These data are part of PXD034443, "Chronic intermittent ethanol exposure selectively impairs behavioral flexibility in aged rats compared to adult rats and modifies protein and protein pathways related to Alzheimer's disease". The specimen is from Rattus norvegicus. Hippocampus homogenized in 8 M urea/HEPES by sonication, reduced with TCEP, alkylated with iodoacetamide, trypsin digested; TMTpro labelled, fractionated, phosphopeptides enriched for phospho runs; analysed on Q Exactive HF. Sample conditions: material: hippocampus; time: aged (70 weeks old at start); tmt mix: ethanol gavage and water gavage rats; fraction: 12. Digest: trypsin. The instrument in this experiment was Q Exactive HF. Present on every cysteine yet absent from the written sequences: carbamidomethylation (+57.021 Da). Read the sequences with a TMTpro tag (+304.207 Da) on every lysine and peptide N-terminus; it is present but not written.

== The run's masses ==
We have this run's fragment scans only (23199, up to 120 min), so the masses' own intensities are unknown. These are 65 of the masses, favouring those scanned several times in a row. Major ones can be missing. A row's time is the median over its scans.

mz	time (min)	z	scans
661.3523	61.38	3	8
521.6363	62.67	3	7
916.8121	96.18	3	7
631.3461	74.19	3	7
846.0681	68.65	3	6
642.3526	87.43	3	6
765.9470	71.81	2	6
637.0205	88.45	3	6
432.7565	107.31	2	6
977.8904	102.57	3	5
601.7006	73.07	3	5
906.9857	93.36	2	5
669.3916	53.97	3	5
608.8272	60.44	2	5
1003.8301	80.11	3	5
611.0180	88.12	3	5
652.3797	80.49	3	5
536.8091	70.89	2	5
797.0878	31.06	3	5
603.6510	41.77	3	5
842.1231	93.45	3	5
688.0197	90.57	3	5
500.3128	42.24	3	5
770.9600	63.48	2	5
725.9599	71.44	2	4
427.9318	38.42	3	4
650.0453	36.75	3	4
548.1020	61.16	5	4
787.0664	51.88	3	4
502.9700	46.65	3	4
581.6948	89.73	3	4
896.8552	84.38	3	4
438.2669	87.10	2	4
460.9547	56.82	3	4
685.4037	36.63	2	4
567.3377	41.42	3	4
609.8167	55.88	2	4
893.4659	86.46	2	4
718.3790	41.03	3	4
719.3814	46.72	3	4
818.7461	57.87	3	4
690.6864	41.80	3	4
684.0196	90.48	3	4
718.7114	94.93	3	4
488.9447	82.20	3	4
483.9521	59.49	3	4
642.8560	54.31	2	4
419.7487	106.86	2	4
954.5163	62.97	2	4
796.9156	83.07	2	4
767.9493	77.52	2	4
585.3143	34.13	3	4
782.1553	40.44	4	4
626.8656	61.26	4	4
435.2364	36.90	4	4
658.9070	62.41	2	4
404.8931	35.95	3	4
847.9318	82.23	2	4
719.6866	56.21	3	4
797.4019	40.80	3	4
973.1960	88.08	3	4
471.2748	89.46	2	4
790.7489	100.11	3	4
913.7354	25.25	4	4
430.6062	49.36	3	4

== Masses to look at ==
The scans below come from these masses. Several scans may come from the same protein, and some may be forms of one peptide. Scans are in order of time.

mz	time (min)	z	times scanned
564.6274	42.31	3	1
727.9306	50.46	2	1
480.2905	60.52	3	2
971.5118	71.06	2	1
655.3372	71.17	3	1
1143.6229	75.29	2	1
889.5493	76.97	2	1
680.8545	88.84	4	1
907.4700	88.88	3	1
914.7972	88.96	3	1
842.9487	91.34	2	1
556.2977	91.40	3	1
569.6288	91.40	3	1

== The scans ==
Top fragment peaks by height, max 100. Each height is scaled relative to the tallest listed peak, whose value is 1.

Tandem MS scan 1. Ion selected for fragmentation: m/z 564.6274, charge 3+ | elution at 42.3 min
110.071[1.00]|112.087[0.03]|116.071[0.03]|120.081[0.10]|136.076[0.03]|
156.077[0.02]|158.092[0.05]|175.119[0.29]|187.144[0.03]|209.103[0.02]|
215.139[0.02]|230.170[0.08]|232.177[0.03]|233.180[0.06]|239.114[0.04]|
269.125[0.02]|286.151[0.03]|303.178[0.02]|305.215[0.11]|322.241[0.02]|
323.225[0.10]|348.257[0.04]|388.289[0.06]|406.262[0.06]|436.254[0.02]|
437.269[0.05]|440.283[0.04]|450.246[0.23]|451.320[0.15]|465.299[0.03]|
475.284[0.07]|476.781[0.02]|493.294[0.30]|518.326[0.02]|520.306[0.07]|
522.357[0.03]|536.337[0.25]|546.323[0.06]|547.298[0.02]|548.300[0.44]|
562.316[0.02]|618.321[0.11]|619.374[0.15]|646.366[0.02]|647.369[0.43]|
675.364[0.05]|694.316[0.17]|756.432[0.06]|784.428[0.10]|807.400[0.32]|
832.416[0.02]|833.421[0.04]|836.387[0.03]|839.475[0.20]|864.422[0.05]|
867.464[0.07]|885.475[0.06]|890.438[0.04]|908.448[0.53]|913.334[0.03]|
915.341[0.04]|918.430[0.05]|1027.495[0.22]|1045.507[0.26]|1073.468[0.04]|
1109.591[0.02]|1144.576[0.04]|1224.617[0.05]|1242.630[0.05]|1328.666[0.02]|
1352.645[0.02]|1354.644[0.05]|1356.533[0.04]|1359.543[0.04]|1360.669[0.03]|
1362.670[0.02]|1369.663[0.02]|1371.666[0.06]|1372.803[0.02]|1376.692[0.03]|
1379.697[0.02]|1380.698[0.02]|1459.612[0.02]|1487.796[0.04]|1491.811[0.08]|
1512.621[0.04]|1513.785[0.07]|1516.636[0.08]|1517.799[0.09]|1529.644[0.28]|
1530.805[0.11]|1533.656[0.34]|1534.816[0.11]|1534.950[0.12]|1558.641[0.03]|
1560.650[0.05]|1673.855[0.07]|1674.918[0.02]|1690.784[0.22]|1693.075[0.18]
What each peak is: 175.119 y1 +R | 303.178 y2 +Q | 450.246 y3 +F | 694.316 y5 +ED | 807.400 y6 +L | 908.448 y7 +T | 1045.507 y8 +H | 1144.576 y9 +V | 548.300 b2 +N[Deamidated]Q | 647.369 b3 +V | 784.428 b4 +H | 885.475 b5 +T | 1242.630 b8 +LED | 158.092 y1-17 | 286.151 y2-17 | 890.438 y7-18 | 1027.495 y8-18 | 867.464 b5-18 | 1109.591 b7-18 | 1224.617 b8-18 | 520.306 a2 | 619.374 a3 | 756.432 a4 | 187.144 TL-28 internal | 215.139 TL internal | 239.114 HT internal | 110.071 immonium H | 112.087 immonium R-17 | 120.081 immonium F | 305.215 tag ion
Ranking: {"N[Deamidated]QVHTLEDFQR": "good, 85%", "NQ[Deamidated]VHTLEDFQR": "speculative, 15%"}
These differ only in where the modification sits.

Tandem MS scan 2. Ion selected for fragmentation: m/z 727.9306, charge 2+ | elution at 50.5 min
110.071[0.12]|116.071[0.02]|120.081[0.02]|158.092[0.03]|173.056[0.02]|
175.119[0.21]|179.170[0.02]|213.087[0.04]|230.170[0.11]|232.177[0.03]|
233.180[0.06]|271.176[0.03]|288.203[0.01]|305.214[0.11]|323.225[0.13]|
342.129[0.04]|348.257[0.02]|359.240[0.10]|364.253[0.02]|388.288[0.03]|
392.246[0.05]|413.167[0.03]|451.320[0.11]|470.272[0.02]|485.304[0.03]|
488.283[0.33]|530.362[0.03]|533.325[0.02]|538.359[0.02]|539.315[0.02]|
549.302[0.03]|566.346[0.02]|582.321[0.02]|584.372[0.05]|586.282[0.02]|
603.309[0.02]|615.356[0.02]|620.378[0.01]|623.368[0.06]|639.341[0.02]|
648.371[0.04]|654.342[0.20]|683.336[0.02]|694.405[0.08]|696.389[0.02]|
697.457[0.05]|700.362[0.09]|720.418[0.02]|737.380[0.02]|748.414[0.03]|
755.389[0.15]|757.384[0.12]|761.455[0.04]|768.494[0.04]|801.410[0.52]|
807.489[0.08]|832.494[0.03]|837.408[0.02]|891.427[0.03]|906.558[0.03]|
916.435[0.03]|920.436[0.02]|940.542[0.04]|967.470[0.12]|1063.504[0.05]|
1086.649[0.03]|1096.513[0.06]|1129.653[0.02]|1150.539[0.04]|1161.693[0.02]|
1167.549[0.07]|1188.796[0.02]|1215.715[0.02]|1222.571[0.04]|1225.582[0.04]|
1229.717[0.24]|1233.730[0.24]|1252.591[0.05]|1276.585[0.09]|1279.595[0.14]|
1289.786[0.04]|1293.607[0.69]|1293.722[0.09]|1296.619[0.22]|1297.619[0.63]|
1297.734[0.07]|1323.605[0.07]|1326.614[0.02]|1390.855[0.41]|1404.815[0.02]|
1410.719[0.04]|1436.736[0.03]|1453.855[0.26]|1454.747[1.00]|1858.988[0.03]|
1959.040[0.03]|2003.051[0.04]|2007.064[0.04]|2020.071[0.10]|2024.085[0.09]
What each peak is: 451.320 y1 +K | 566.346 y2 +D | 623.368 y3 +G | 694.405 y4 +A | 807.489 y5 +L | 906.558 y6 +V | 549.302 b2 +PM[Oxidation] | 648.371 b3 +V | 761.455 b4 +L | 832.494 b5 +A | 485.304 b2-64 | 584.372 b3-64 | 697.457 b4-64 | 768.494 b5-64 | 940.542 b7-64 | 620.378 a3 | 305.214 tag ion
Ranking: {"PM[Oxidation]VLAGDK": "fair, 80%"}

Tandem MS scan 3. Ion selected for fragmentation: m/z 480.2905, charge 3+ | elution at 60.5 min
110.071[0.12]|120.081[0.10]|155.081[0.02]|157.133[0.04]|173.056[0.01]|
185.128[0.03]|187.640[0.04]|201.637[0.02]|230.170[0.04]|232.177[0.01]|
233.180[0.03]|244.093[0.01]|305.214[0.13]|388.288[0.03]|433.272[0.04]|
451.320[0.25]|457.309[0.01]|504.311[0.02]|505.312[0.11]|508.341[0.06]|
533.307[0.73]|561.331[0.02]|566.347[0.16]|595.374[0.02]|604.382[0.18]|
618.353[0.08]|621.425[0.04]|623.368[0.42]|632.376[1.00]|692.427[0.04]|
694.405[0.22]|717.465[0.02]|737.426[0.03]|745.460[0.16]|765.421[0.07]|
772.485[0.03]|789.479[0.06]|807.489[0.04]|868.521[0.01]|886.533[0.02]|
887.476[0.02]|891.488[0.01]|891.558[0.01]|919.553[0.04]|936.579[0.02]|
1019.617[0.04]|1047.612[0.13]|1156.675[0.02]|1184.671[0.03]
What each peak is: 451.320 y1 +K | 566.347 y2 +D | 623.368 y3 +G | 694.405 y4 +A | 807.489 y5 +L | 533.307 b2 +PM | 632.376 b3 +V | 745.460 b4 +L | 789.479 y5-18 | 505.312 a2 | 604.382 a3 | 717.465 a4 | 157.133 LA-28 internal | 173.056 GD internal | 185.128 LA internal | 244.093 AGD internal | 305.214 tag ion
Ranking: {"PMVLAGDK": "firm, 99%"}

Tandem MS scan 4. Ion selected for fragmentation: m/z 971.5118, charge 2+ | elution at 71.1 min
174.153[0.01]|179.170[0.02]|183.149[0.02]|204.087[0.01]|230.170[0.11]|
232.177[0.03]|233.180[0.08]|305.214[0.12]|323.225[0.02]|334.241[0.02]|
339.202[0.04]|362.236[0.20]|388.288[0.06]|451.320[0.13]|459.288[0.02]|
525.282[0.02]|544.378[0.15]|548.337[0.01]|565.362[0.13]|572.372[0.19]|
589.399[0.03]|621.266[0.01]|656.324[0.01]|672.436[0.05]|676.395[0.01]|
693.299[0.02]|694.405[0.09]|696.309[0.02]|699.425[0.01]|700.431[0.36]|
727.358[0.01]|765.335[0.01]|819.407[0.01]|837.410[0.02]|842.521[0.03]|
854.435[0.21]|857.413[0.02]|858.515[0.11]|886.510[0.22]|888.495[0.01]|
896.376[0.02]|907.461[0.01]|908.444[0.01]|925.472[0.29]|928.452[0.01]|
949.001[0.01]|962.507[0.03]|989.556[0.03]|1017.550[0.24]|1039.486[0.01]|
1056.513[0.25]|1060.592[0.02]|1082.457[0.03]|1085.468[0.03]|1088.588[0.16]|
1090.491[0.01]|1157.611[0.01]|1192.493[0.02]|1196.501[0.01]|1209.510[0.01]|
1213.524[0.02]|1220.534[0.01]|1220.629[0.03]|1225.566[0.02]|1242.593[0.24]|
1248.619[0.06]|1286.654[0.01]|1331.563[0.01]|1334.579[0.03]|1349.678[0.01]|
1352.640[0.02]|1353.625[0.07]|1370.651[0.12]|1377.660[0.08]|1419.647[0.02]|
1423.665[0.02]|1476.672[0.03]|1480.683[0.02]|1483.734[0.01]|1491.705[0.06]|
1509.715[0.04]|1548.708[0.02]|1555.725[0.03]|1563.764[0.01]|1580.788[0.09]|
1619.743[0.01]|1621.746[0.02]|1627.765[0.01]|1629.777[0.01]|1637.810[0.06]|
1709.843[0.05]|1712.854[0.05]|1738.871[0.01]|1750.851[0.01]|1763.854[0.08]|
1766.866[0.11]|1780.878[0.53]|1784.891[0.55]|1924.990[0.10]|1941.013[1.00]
What each peak is: 451.320 y1 +K | 565.362 y2 +N | 694.405 y3 +E | 854.435 y4 +C | 925.472 y5 +A | 1056.513 y6 +M | 1242.593 y7 +W | 1370.651 y8 +Q | 1483.734 y9 +I | 1580.788 y10 +P | 362.236 b1 +G | 459.288 b2 +P | 572.372 b3 +I | 700.431 b4 +Q | 886.510 b5 +W | 1017.550 b6 +M | 1088.588 b7 +A | 1248.619 b8 +C | 1377.660 b9 +E | 1491.705 b10 +N | 548.337 y2-17 | 676.395 y3-18 | 837.410 y4-17 | 907.461 y5-18 | 908.444 y5-17 | 1039.486 y6-17 | 1225.566 y7-17 | 1352.640 y8-18 | 1353.625 y8-17 | 1563.764 y10-17 | 334.241 a1 | 544.378 a3 | 672.436 a4 | 858.515 a5 | 989.556 a6 | 1060.592 a7 | 1220.629 a8 | 962.507 precursor-18^2 | 339.202 PIQ internal | 525.282 PIQW internal | 656.324 PIQWM internal | 727.358 PIQWMA internal | 305.214 tag ion
Ranking: {"GPIQWMACENK": "firm, 99%"}

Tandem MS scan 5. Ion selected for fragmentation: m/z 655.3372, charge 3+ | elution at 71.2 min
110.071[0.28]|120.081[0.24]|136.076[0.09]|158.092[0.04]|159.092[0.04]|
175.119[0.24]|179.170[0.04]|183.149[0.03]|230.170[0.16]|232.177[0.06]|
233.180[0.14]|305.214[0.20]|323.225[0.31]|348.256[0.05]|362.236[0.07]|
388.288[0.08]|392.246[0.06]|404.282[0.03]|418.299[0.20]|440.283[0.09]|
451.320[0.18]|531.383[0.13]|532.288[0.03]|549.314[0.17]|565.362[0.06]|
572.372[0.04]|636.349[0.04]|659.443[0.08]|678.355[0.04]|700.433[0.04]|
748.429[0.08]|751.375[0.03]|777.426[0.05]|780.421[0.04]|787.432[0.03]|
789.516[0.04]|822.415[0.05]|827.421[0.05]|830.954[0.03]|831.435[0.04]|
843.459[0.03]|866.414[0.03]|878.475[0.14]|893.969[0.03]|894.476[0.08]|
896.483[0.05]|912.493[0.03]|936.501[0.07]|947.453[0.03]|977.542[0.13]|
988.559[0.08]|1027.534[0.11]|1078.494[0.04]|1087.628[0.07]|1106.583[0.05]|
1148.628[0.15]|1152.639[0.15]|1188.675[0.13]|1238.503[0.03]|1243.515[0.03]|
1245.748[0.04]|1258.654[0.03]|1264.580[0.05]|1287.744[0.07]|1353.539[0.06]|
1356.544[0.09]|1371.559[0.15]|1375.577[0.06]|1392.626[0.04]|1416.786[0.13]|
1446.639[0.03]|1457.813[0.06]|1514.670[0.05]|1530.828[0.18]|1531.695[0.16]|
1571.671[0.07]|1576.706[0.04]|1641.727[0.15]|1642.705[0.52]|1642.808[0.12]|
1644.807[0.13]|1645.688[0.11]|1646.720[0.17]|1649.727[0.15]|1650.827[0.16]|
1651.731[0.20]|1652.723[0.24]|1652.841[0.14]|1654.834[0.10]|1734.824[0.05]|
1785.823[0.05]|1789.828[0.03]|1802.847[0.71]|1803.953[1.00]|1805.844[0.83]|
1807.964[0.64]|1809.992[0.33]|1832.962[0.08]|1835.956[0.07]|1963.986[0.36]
What each peak is: 451.320 y1 +K | 565.362 y2 +N | 947.453 y5 +ACE[Cation:Na] | 1078.494 y6 +M | 1264.580 y7 +W | 1392.626 y8 +Q | 362.236 b1 +G | 572.372 b3 +PI | 700.433 b4 +Q | 1963.986 precursor | 159.092 immonium W | 305.214 tag ion
Ranking: {"GPIQWMACENK, carrying a sodium ion in place of a proton (+21.982 Da) at an undetermined site": "tentative, 40%"}

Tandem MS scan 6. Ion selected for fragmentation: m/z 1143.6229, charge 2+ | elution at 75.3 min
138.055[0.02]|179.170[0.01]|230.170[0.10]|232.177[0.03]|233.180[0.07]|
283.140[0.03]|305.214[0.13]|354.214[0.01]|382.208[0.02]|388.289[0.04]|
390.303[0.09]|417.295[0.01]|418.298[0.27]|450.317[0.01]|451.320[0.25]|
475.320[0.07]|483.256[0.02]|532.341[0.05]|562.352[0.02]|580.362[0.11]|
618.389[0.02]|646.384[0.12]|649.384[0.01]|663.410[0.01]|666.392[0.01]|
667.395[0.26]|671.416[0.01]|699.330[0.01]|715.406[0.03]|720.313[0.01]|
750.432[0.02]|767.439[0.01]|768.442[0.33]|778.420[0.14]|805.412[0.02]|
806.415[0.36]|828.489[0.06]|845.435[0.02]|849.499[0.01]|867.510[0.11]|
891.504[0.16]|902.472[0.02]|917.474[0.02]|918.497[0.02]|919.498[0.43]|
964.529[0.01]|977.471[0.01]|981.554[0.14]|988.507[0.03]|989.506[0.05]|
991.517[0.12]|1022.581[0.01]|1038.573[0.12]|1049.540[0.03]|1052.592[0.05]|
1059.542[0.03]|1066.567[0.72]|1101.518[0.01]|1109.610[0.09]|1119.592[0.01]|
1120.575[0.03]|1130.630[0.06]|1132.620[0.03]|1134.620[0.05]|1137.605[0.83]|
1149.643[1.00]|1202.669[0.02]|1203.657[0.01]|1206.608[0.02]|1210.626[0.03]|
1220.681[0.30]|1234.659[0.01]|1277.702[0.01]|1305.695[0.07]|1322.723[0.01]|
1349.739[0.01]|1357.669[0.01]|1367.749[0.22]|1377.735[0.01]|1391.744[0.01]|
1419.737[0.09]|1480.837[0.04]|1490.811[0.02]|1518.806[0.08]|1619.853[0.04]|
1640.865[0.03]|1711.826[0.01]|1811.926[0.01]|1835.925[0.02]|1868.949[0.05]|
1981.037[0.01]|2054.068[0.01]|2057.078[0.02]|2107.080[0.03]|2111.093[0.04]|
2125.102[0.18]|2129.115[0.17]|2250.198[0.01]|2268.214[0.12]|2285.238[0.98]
What each peak is: 451.320 y1 +K | 580.362 y2 +E | 667.395 y3 +S | 768.442 y4 +T | 867.510 y5 +V | 981.554 y6 +N | 1052.592 y7 +A | 1149.643 y8 +P | 1220.681 y9 +A | 1367.749 y10 +F | 1480.837 y11 +I | 1640.865 y12 +C | 1811.926 y14 +GN | 1868.949 y15 +G | 418.298 b1 +L | 475.320 b2 +G | 532.341 b3 +G | 646.384 b4 +N | 806.415 b5 +C | 919.498 b6 +I | 1066.567 b7 +F | 1137.605 b8 +A | 1234.659 b9 +P | 1305.695 b10 +A | 1419.737 b11 +N | 1518.806 b12 +V | 1619.853 b13 +T | 1835.925 b15 +SE | 562.352 y2-18 | 649.384 y3-18 | 750.432 y4-18 | 849.499 y5-18 | 964.529 y6-17 | 1132.620 y8-17 | 1202.669 y9-18 | 1203.657 y9-17 | 1349.739 y10-18 | 902.472 b6-17 | 1049.540 b7-17 | 1119.592 b8-18 | 1120.575 b8-17 | 390.303 a1 | 618.389 a4 | 778.420 a5 | 891.504 a6 | 1038.573 a7 | 1109.610 a8 | 1277.702 a10 | 1391.744 a11 | 1490.811 a12 | 1134.620 precursor-18^2 | 283.140 PAN internal | 382.208 PANV internal | 483.256 PANVT internal | 305.214 tag ion
Ranking: {"LGGNCIFAPANVTSEK": "firm, 99%"}

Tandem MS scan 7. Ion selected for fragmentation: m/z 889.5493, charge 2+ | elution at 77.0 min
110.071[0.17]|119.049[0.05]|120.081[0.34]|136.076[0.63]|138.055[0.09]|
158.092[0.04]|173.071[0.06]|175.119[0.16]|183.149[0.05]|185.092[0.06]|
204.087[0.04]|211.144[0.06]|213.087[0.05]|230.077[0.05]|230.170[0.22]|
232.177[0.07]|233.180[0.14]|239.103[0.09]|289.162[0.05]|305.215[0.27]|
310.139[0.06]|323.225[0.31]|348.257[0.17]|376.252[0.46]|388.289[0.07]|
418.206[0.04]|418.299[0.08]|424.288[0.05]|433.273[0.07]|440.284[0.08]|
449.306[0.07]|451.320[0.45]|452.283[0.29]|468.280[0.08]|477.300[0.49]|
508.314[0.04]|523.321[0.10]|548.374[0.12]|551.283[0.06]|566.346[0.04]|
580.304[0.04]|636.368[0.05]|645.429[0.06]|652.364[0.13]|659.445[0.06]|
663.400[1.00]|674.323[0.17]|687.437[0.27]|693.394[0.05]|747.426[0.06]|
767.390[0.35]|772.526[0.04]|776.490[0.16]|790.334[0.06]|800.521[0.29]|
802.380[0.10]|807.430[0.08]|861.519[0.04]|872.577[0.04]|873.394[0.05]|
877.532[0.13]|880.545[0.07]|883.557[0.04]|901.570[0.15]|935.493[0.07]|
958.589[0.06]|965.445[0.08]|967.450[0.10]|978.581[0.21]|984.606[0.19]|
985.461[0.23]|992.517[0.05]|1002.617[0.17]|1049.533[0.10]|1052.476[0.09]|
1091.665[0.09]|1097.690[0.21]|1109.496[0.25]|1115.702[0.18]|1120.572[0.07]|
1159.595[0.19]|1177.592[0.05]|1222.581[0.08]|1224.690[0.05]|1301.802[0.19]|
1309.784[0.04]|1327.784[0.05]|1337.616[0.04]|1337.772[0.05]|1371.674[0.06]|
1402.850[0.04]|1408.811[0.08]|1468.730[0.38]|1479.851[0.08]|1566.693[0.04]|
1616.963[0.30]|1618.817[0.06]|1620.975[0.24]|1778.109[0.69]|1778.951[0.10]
What each peak is: 451.320 y1 +K | 566.346 y2 +D | 663.400 y3 +P | 776.490 y4 +L | 877.532 y5 +T | 978.581 y6 +T | 1091.665 y7 +L | 1301.802 y9 +PL | 1402.850 y10 +T | 376.252 b1 +A | 477.300 b2 +T | 687.437 b4 +PL | 800.521 b5 +L | 901.570 b6 +T | 1002.617 b7 +T | 1115.702 b8 +L | 1327.784 b10 +PD | 883.557 b6-18 | 984.606 b7-18 | 1097.690 b8-18 | 348.257 a1 | 449.306 a2 | 659.445 a4 | 772.526 a5 | 880.545 precursor-18^2 | 305.215 tag ion
Ranking: {"ATPLLTTLPDK": "firm, 99%"}

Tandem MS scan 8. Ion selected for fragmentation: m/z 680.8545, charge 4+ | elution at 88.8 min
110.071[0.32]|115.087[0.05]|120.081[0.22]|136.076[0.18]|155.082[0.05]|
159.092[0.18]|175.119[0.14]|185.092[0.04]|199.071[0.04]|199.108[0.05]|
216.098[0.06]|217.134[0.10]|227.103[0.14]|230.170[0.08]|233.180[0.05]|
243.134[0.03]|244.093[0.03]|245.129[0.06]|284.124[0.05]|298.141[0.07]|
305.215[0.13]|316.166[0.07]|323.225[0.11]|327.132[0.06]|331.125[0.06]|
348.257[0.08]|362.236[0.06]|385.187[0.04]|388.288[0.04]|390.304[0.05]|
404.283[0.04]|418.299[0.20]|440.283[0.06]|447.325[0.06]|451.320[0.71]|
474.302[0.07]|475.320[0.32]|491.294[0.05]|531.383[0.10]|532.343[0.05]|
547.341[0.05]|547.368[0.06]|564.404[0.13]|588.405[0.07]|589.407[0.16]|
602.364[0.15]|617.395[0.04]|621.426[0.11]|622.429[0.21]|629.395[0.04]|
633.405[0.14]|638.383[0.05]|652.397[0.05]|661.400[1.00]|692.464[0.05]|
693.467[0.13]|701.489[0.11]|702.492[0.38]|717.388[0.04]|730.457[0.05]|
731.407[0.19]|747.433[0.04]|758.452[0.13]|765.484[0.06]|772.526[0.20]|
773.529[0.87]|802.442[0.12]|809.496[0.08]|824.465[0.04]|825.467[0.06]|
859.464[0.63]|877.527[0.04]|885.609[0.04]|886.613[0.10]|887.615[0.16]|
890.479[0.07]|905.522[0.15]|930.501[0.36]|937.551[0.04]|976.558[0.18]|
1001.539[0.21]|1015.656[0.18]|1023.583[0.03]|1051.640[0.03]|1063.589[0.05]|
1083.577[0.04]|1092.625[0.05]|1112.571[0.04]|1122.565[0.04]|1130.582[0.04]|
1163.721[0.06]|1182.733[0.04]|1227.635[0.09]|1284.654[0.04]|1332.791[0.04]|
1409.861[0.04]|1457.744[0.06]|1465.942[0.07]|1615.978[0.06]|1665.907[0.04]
What each peak is: 175.119 y1 +R | 474.302 y4 +SLV | 602.364 y5 +Q | 731.407 y6 +E | 802.442 y7 +A | 859.464 y8 +G | 930.501 y9 +A | 1001.539 y10 +A | 1130.582 y11 +E | 1227.635 y12 +P | 1284.654 y13 +G | 362.236 b1 +G | 475.320 b2 +L | 661.400 b3 +W | 758.452 b4 +P | 905.522 b5 +F | 976.558 b6 +A | 1063.589 b7 +S | 1112.571 y11-18 | 447.325 a2 | 633.405 a3 | 730.457 a4 | 877.527 a5 | 216.098 TGG internal | 284.124 GPE internal | 298.141 PEA internal | 316.166 PFA internal | 120.081 immonium F | 159.092 immonium W | 305.215 tag ion
Ranking: {"GLWPFASTTGGGGPEAAGAEQSLVR": "firm, 99%"}
Further peaks fit a co-eluting peptide: ILGLAIESQDAGIK [z=3] - 451.320 y1 | 531.383 b2 | 564.404 y2 | 588.405 b3 | 621.426 y3 | 692.464 y4 | 701.489 b4 | 772.526 b5 | 885.609 b6

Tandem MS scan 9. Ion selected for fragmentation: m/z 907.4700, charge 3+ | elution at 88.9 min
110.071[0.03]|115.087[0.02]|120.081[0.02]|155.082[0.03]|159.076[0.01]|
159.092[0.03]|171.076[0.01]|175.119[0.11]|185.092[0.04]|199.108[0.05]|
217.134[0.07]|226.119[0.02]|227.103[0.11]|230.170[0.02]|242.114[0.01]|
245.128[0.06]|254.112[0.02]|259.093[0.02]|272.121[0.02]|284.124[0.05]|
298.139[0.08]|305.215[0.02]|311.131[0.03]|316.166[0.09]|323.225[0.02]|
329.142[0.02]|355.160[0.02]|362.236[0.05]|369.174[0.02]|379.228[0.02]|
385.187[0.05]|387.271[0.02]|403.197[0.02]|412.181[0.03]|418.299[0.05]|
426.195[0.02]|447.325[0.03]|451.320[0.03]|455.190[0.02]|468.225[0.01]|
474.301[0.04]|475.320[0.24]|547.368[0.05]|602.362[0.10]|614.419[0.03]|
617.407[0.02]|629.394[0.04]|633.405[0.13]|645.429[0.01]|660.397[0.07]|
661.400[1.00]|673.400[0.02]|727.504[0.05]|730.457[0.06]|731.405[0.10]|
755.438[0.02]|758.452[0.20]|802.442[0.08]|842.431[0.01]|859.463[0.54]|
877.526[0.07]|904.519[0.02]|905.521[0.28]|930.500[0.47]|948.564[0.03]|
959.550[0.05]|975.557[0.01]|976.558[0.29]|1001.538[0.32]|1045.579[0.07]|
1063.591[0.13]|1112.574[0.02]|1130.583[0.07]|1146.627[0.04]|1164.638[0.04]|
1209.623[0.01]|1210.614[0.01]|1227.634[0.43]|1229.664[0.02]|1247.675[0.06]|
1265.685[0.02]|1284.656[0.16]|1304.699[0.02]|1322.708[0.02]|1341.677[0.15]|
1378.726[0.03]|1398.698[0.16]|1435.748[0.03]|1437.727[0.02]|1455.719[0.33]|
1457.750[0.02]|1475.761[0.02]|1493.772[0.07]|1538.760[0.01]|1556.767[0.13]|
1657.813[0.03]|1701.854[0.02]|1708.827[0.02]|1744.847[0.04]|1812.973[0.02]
The same neutral mass as scan 8, in a different charge state and at about the same time. Recurring here: scan 8's y6, y7, y8, y9, y10, y11, y12 and y13.
What each peak is: 175.119 y1 +R | 387.271 y3 +LV | 474.301 y4 +S | 602.362 y5 +Q | 731.405 y6 +E | 802.442 y7 +A | 859.463 y8 +G | 930.500 y9 +A | 1001.538 y10 +A | 1130.583 y11 +E | 1227.634 y12 +P | 1284.656 y13 +G | 1341.677 y14 +G | 1398.698 y15 +G | 1455.719 y16 +G | 1556.767 y17 +T | 1657.813 y18 +T | 1744.847 y19 +S | 362.236 b1 +G | 475.320 b2 +L | 661.400 b3 +W | 758.452 b4 +P | 905.521 b5 +F | 976.558 b6 +A | 1063.591 b7 +S | 1164.638 b8 +T | 1265.685 b9 +T | 1322.708 b10 +G | 1493.772 b13 +GGG | 842.431 y8-17 | 1112.574 y11-18 | 1209.623 y12-18 | 1210.614 y12-17 | 1538.760 y17-18 | 1045.579 b7-18 | 1146.627 b8-18 | 1247.675 b9-18 | 1304.699 b10-18 | 1475.761 b13-18 | 1701.854 b15-18 | 447.325 a2 | 633.405 a3 | 730.457 a4 | 877.526 a5 | 948.564 a6 | 155.082 GP internal | 159.076 AS internal | 199.108 PE-28 internal | 217.134 PF-28 internal | 227.103 PE internal | 245.128 PF internal | 284.124 GPE internal | 298.139 PEA internal | 316.166 PFA internal | 355.160 GPEA internal | 369.174 PEAA internal | 403.197 PFAS internal | 426.195 PEAAG internal | 120.081 immonium F | 159.092 immonium W | 305.215 tag ion
Ranking: {"GLWPFASTTGGGGPEAAGAEQSLVR": "firm, 99%"}

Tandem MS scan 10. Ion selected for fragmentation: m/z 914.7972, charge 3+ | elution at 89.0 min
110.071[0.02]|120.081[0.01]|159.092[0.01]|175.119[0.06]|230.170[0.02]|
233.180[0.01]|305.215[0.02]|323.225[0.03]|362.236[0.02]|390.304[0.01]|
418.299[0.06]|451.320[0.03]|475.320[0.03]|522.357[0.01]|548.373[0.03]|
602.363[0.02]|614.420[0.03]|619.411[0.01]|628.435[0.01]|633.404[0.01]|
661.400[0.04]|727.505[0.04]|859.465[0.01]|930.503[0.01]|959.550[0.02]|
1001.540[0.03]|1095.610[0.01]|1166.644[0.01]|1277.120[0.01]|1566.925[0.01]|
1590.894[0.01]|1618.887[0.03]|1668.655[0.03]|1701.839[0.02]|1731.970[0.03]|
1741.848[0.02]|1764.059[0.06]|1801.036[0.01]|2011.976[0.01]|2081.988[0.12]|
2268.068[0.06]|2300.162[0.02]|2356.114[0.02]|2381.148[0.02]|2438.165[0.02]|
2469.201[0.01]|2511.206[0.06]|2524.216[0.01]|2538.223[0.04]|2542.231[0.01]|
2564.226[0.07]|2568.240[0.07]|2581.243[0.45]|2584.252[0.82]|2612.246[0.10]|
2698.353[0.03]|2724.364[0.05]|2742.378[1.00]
What each peak is: 175.119 y1 +R | 602.363 y5 | 859.465 y8 +GAE | 930.503 y9 +A | 1001.540 y10 +A | 2081.988 y22 | 2268.068 y23 +W | 2381.148 y24 +L | 362.236 b1 +G | 475.320 b2 +L | 661.400 b3 +W | 1741.848 b15 | 2011.976 b19 | 2356.114 b22 +EQS | 2469.201 b23 +L | 633.404 a3 | 2742.378 precursor | 120.081 immonium F | 159.092 immonium W | 305.215 tag ion
Ranking: {"GLWPFASTTGGGGPEAAGAEQSLVR with a sodium ion in place of a proton (+21.982 Da) (unlocalised)": "tentative, 40%"}

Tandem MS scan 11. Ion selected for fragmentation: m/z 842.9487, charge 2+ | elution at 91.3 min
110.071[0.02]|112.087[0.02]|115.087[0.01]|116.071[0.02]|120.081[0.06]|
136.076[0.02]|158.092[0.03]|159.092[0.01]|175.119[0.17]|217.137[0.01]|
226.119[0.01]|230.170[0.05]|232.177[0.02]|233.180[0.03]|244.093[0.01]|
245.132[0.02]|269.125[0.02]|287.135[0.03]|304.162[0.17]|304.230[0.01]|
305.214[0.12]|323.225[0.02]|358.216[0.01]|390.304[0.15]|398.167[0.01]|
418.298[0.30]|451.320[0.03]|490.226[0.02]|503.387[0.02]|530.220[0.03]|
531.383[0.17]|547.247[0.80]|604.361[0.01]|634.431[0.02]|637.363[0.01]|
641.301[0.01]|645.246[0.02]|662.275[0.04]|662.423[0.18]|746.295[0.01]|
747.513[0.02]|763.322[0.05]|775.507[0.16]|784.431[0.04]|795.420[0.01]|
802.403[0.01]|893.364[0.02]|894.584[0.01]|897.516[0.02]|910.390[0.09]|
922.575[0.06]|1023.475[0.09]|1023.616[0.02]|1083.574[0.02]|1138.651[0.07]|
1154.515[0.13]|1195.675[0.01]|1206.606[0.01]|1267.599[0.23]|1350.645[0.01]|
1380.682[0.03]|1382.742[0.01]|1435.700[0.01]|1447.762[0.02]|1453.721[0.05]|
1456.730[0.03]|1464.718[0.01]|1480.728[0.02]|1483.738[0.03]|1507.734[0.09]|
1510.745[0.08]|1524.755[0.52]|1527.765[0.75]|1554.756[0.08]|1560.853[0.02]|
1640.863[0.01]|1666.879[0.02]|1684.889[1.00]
What each peak is: 175.119 y1 +R | 304.162 y2 +E | 490.226 y4 +GE | 547.247 y5 +G | 662.275 y6 +D | 763.322 y7 +T | 910.390 y8 +F | 1023.475 y9 +L | 1154.515 y10 +M | 1267.599 y11 +I | 418.298 b1 +I | 531.383 b2 +I | 662.423 b3 +M | 775.507 b4 +L | 922.575 b5 +F | 1023.616 b6 +T | 1138.651 b7 +D | 1195.675 b8 +G | 158.092 y1-17 | 287.135 y2-17 | 530.220 y5-17 | 645.246 y6-17 | 746.295 y7-17 | 893.364 y8-17 | 390.304 a1 | 503.387 a2 | 634.431 a3 | 747.513 a4 | 894.584 a5 | 1684.889 precursor | 217.137 IM-28 internal | 244.093 GGE internal | 245.132 IM internal | 358.216 IML internal | 112.087 immonium R-17 | 120.081 immonium F | 305.214 tag ion
Ranking: {"IIMLFTDGGEER": "firm, 99%"}

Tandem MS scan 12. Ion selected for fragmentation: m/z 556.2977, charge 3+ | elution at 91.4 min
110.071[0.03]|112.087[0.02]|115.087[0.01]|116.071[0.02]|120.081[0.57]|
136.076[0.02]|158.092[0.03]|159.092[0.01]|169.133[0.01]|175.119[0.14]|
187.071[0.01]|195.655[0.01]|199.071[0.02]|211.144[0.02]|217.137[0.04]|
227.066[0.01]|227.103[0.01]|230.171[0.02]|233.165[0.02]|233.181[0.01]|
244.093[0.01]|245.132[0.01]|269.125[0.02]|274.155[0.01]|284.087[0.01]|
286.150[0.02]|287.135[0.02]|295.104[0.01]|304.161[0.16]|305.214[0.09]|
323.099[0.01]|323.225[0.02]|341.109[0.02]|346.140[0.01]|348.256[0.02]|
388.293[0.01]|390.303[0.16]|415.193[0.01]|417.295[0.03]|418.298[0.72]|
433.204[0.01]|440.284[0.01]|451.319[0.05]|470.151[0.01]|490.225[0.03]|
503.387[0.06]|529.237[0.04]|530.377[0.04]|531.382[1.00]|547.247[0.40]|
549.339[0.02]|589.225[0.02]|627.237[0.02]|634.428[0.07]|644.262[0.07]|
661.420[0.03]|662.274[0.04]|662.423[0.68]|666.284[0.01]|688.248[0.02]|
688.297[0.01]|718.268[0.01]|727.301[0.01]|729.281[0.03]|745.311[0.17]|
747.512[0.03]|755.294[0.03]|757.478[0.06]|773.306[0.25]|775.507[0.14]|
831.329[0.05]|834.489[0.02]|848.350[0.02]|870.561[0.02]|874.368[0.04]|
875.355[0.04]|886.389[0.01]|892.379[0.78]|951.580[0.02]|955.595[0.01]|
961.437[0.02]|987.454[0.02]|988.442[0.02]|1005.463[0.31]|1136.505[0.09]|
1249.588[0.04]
What each peak is: 175.119 y1 +R | 304.161 y2 +E | 433.204 y3 +E | 490.225 y4 +G | 547.247 y5 +G | 644.262 y6 +D[Dehydrated] | 745.311 y7 +T | 892.379 y8 +F | 1005.463 y9 +L | 1136.505 y10 +M | 1249.588 y11 +I | 418.298 b1 +I | 531.382 b2 +I | 662.423 b3 +M | 775.507 b4 +L | 158.092 y1-17 | 286.150 y2-18 | 287.135 y2-17 | 415.193 y3-18 | 529.237 y5-18 | 627.237 y6-17 | 727.301 y7-18 | 874.368 y8-18 | 875.355 y8-17 | 987.454 y9-18 | 988.442 y9-17 | 390.303 a1 | 503.387 a2 | 634.428 a3 | 747.512 a4 | 187.071 GE internal | 199.071 TD[Dehydrated] internal | 217.137 IM-28 internal | 244.093 GGE internal | 245.132 IM internal | 341.109 D[Dehydrated]GGE internal | 346.140 FTD[Dehydrated] internal | 112.087 immonium R-17 | 120.081 immonium F | 305.214 tag ion
Ranking: {"IIMLFTD[Dehydrated]GGEER": "tentative, 45%", "IIMLFT[Dehydrated]DGGEER": "tentative, 45%"}
These differ only in where the modification sits.

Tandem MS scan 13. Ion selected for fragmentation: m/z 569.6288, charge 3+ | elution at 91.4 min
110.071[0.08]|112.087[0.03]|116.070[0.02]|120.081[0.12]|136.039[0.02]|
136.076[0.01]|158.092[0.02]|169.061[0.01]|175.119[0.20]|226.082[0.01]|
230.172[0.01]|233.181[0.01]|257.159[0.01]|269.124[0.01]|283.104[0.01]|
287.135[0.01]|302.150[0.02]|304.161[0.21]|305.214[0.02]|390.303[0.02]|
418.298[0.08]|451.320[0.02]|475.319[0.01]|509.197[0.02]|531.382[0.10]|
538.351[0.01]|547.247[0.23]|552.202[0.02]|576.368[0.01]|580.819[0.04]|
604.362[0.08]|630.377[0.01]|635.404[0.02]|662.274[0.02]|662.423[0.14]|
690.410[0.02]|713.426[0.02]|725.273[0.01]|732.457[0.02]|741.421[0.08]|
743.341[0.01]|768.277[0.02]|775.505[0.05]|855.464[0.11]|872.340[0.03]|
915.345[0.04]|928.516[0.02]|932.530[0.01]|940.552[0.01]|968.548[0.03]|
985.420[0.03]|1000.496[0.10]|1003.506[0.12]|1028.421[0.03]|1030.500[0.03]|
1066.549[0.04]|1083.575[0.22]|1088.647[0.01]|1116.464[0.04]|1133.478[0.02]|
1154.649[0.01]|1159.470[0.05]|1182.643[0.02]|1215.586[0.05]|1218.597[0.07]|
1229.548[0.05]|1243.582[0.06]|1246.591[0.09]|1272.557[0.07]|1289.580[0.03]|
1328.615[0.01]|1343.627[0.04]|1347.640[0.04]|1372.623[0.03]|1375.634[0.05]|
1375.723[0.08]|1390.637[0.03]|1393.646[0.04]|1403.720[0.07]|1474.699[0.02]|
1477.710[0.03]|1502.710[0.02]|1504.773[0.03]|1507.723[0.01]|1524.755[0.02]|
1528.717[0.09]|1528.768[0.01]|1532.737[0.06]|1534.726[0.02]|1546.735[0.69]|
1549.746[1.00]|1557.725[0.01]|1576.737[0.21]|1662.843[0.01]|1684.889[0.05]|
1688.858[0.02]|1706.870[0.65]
Relative to scan 11, the neutral mass is about 21.98 Da heavier. The peaks in common include scan 11's b1, b2, b3, b4, y1, y2 and y5. Moved by the same mass: that scan's y11 to 1289.580.
What each peak is: 175.119 y1 +R | 304.161 y2 +E | 547.247 y5 +GGE | 1289.580 y11 | 418.298 b1 +I | 531.382 b2 +I | 662.423 b3 +M | 775.505 b4 +L | 1403.720 b10 | 158.092 y1-17 | 287.135 y2-17 | 768.277 y7-17 | 915.345 y8-17 | 1028.421 y9-17 | 1159.470 y10-17 | 1272.557 y11-17 | 390.303 a1 | 1375.723 a10 | 1706.870 precursor | 112.087 immonium R-17 | 120.081 immonium F | 305.214 tag ion
Ranking: {"IIMLFTDGGEER + a sodium ion in place of a proton (+21.982 Da) (site open)": "good, 90%"}

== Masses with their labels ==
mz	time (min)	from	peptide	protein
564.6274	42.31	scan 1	N[Deamidated]QVHTLEDFQR (site uncertain)	Hsd17b10
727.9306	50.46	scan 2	PM[Oxidation]VLAGDK (uncertain)	Cacna2d1, if the peptide is right
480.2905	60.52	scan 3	PMVLAGDK	Cacna2d1
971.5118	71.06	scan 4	GPIQWMACENK	Cacna2d1
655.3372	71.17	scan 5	GPIQWMACENK and a sodium ion in place of a proton (+21.982 Da), position not fixed by the fragments (only a guess)	Cacna2d1, if the peptide is right
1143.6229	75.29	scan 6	LGGNCIFAPANVTSEK	Hsd17b10
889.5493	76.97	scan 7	ATPLLTTLPDK	Hsd17b10
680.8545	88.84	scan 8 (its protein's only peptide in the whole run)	GLWPFASTTGGGGPEAAGAEQSLVR	Tusc2 (rests on one peptide)
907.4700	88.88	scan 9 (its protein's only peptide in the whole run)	GLWPFASTTGGGGPEAAGAEQSLVR	Tusc2 (rests on one peptide)
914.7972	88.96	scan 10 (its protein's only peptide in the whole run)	GLWPFASTTGGGGPEAAGAEQSLVR plus a sodium ion in place of a proton (+21.982 Da), site not determined (only a guess)	Tusc2, if the peptide is right (rests on one peptide)
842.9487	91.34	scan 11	IIMLFTDGGEER	Cacna2d1
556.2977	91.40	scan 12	IIMLFTD[Dehydrated]GGEER (site uncertain)	Cacna2d1
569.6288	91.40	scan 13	IIMLFTDGGEER with a sodium ion in place of a proton (+21.982 Da); the site is not settled	Cacna2d1

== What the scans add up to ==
- Scans 1, 6 and 7: 3 peptides of 3-hydroxyacyl-CoA dehydrogenase type-2 (Hsd17b10, O70351). These scans cover residues 54-69, 106-116 and 202-212 of its 261 residues.
- Scans 3, 4, 11, 12 and 13: 3 peptides of Voltage-dependent calcium channel subunit alpha-2/delta-1 (Cacna2d1, P54290). These scans cover residues 356-367, 396-406 and 432-439 of its 1091 residues. Scans 2 and 5 may belong here too.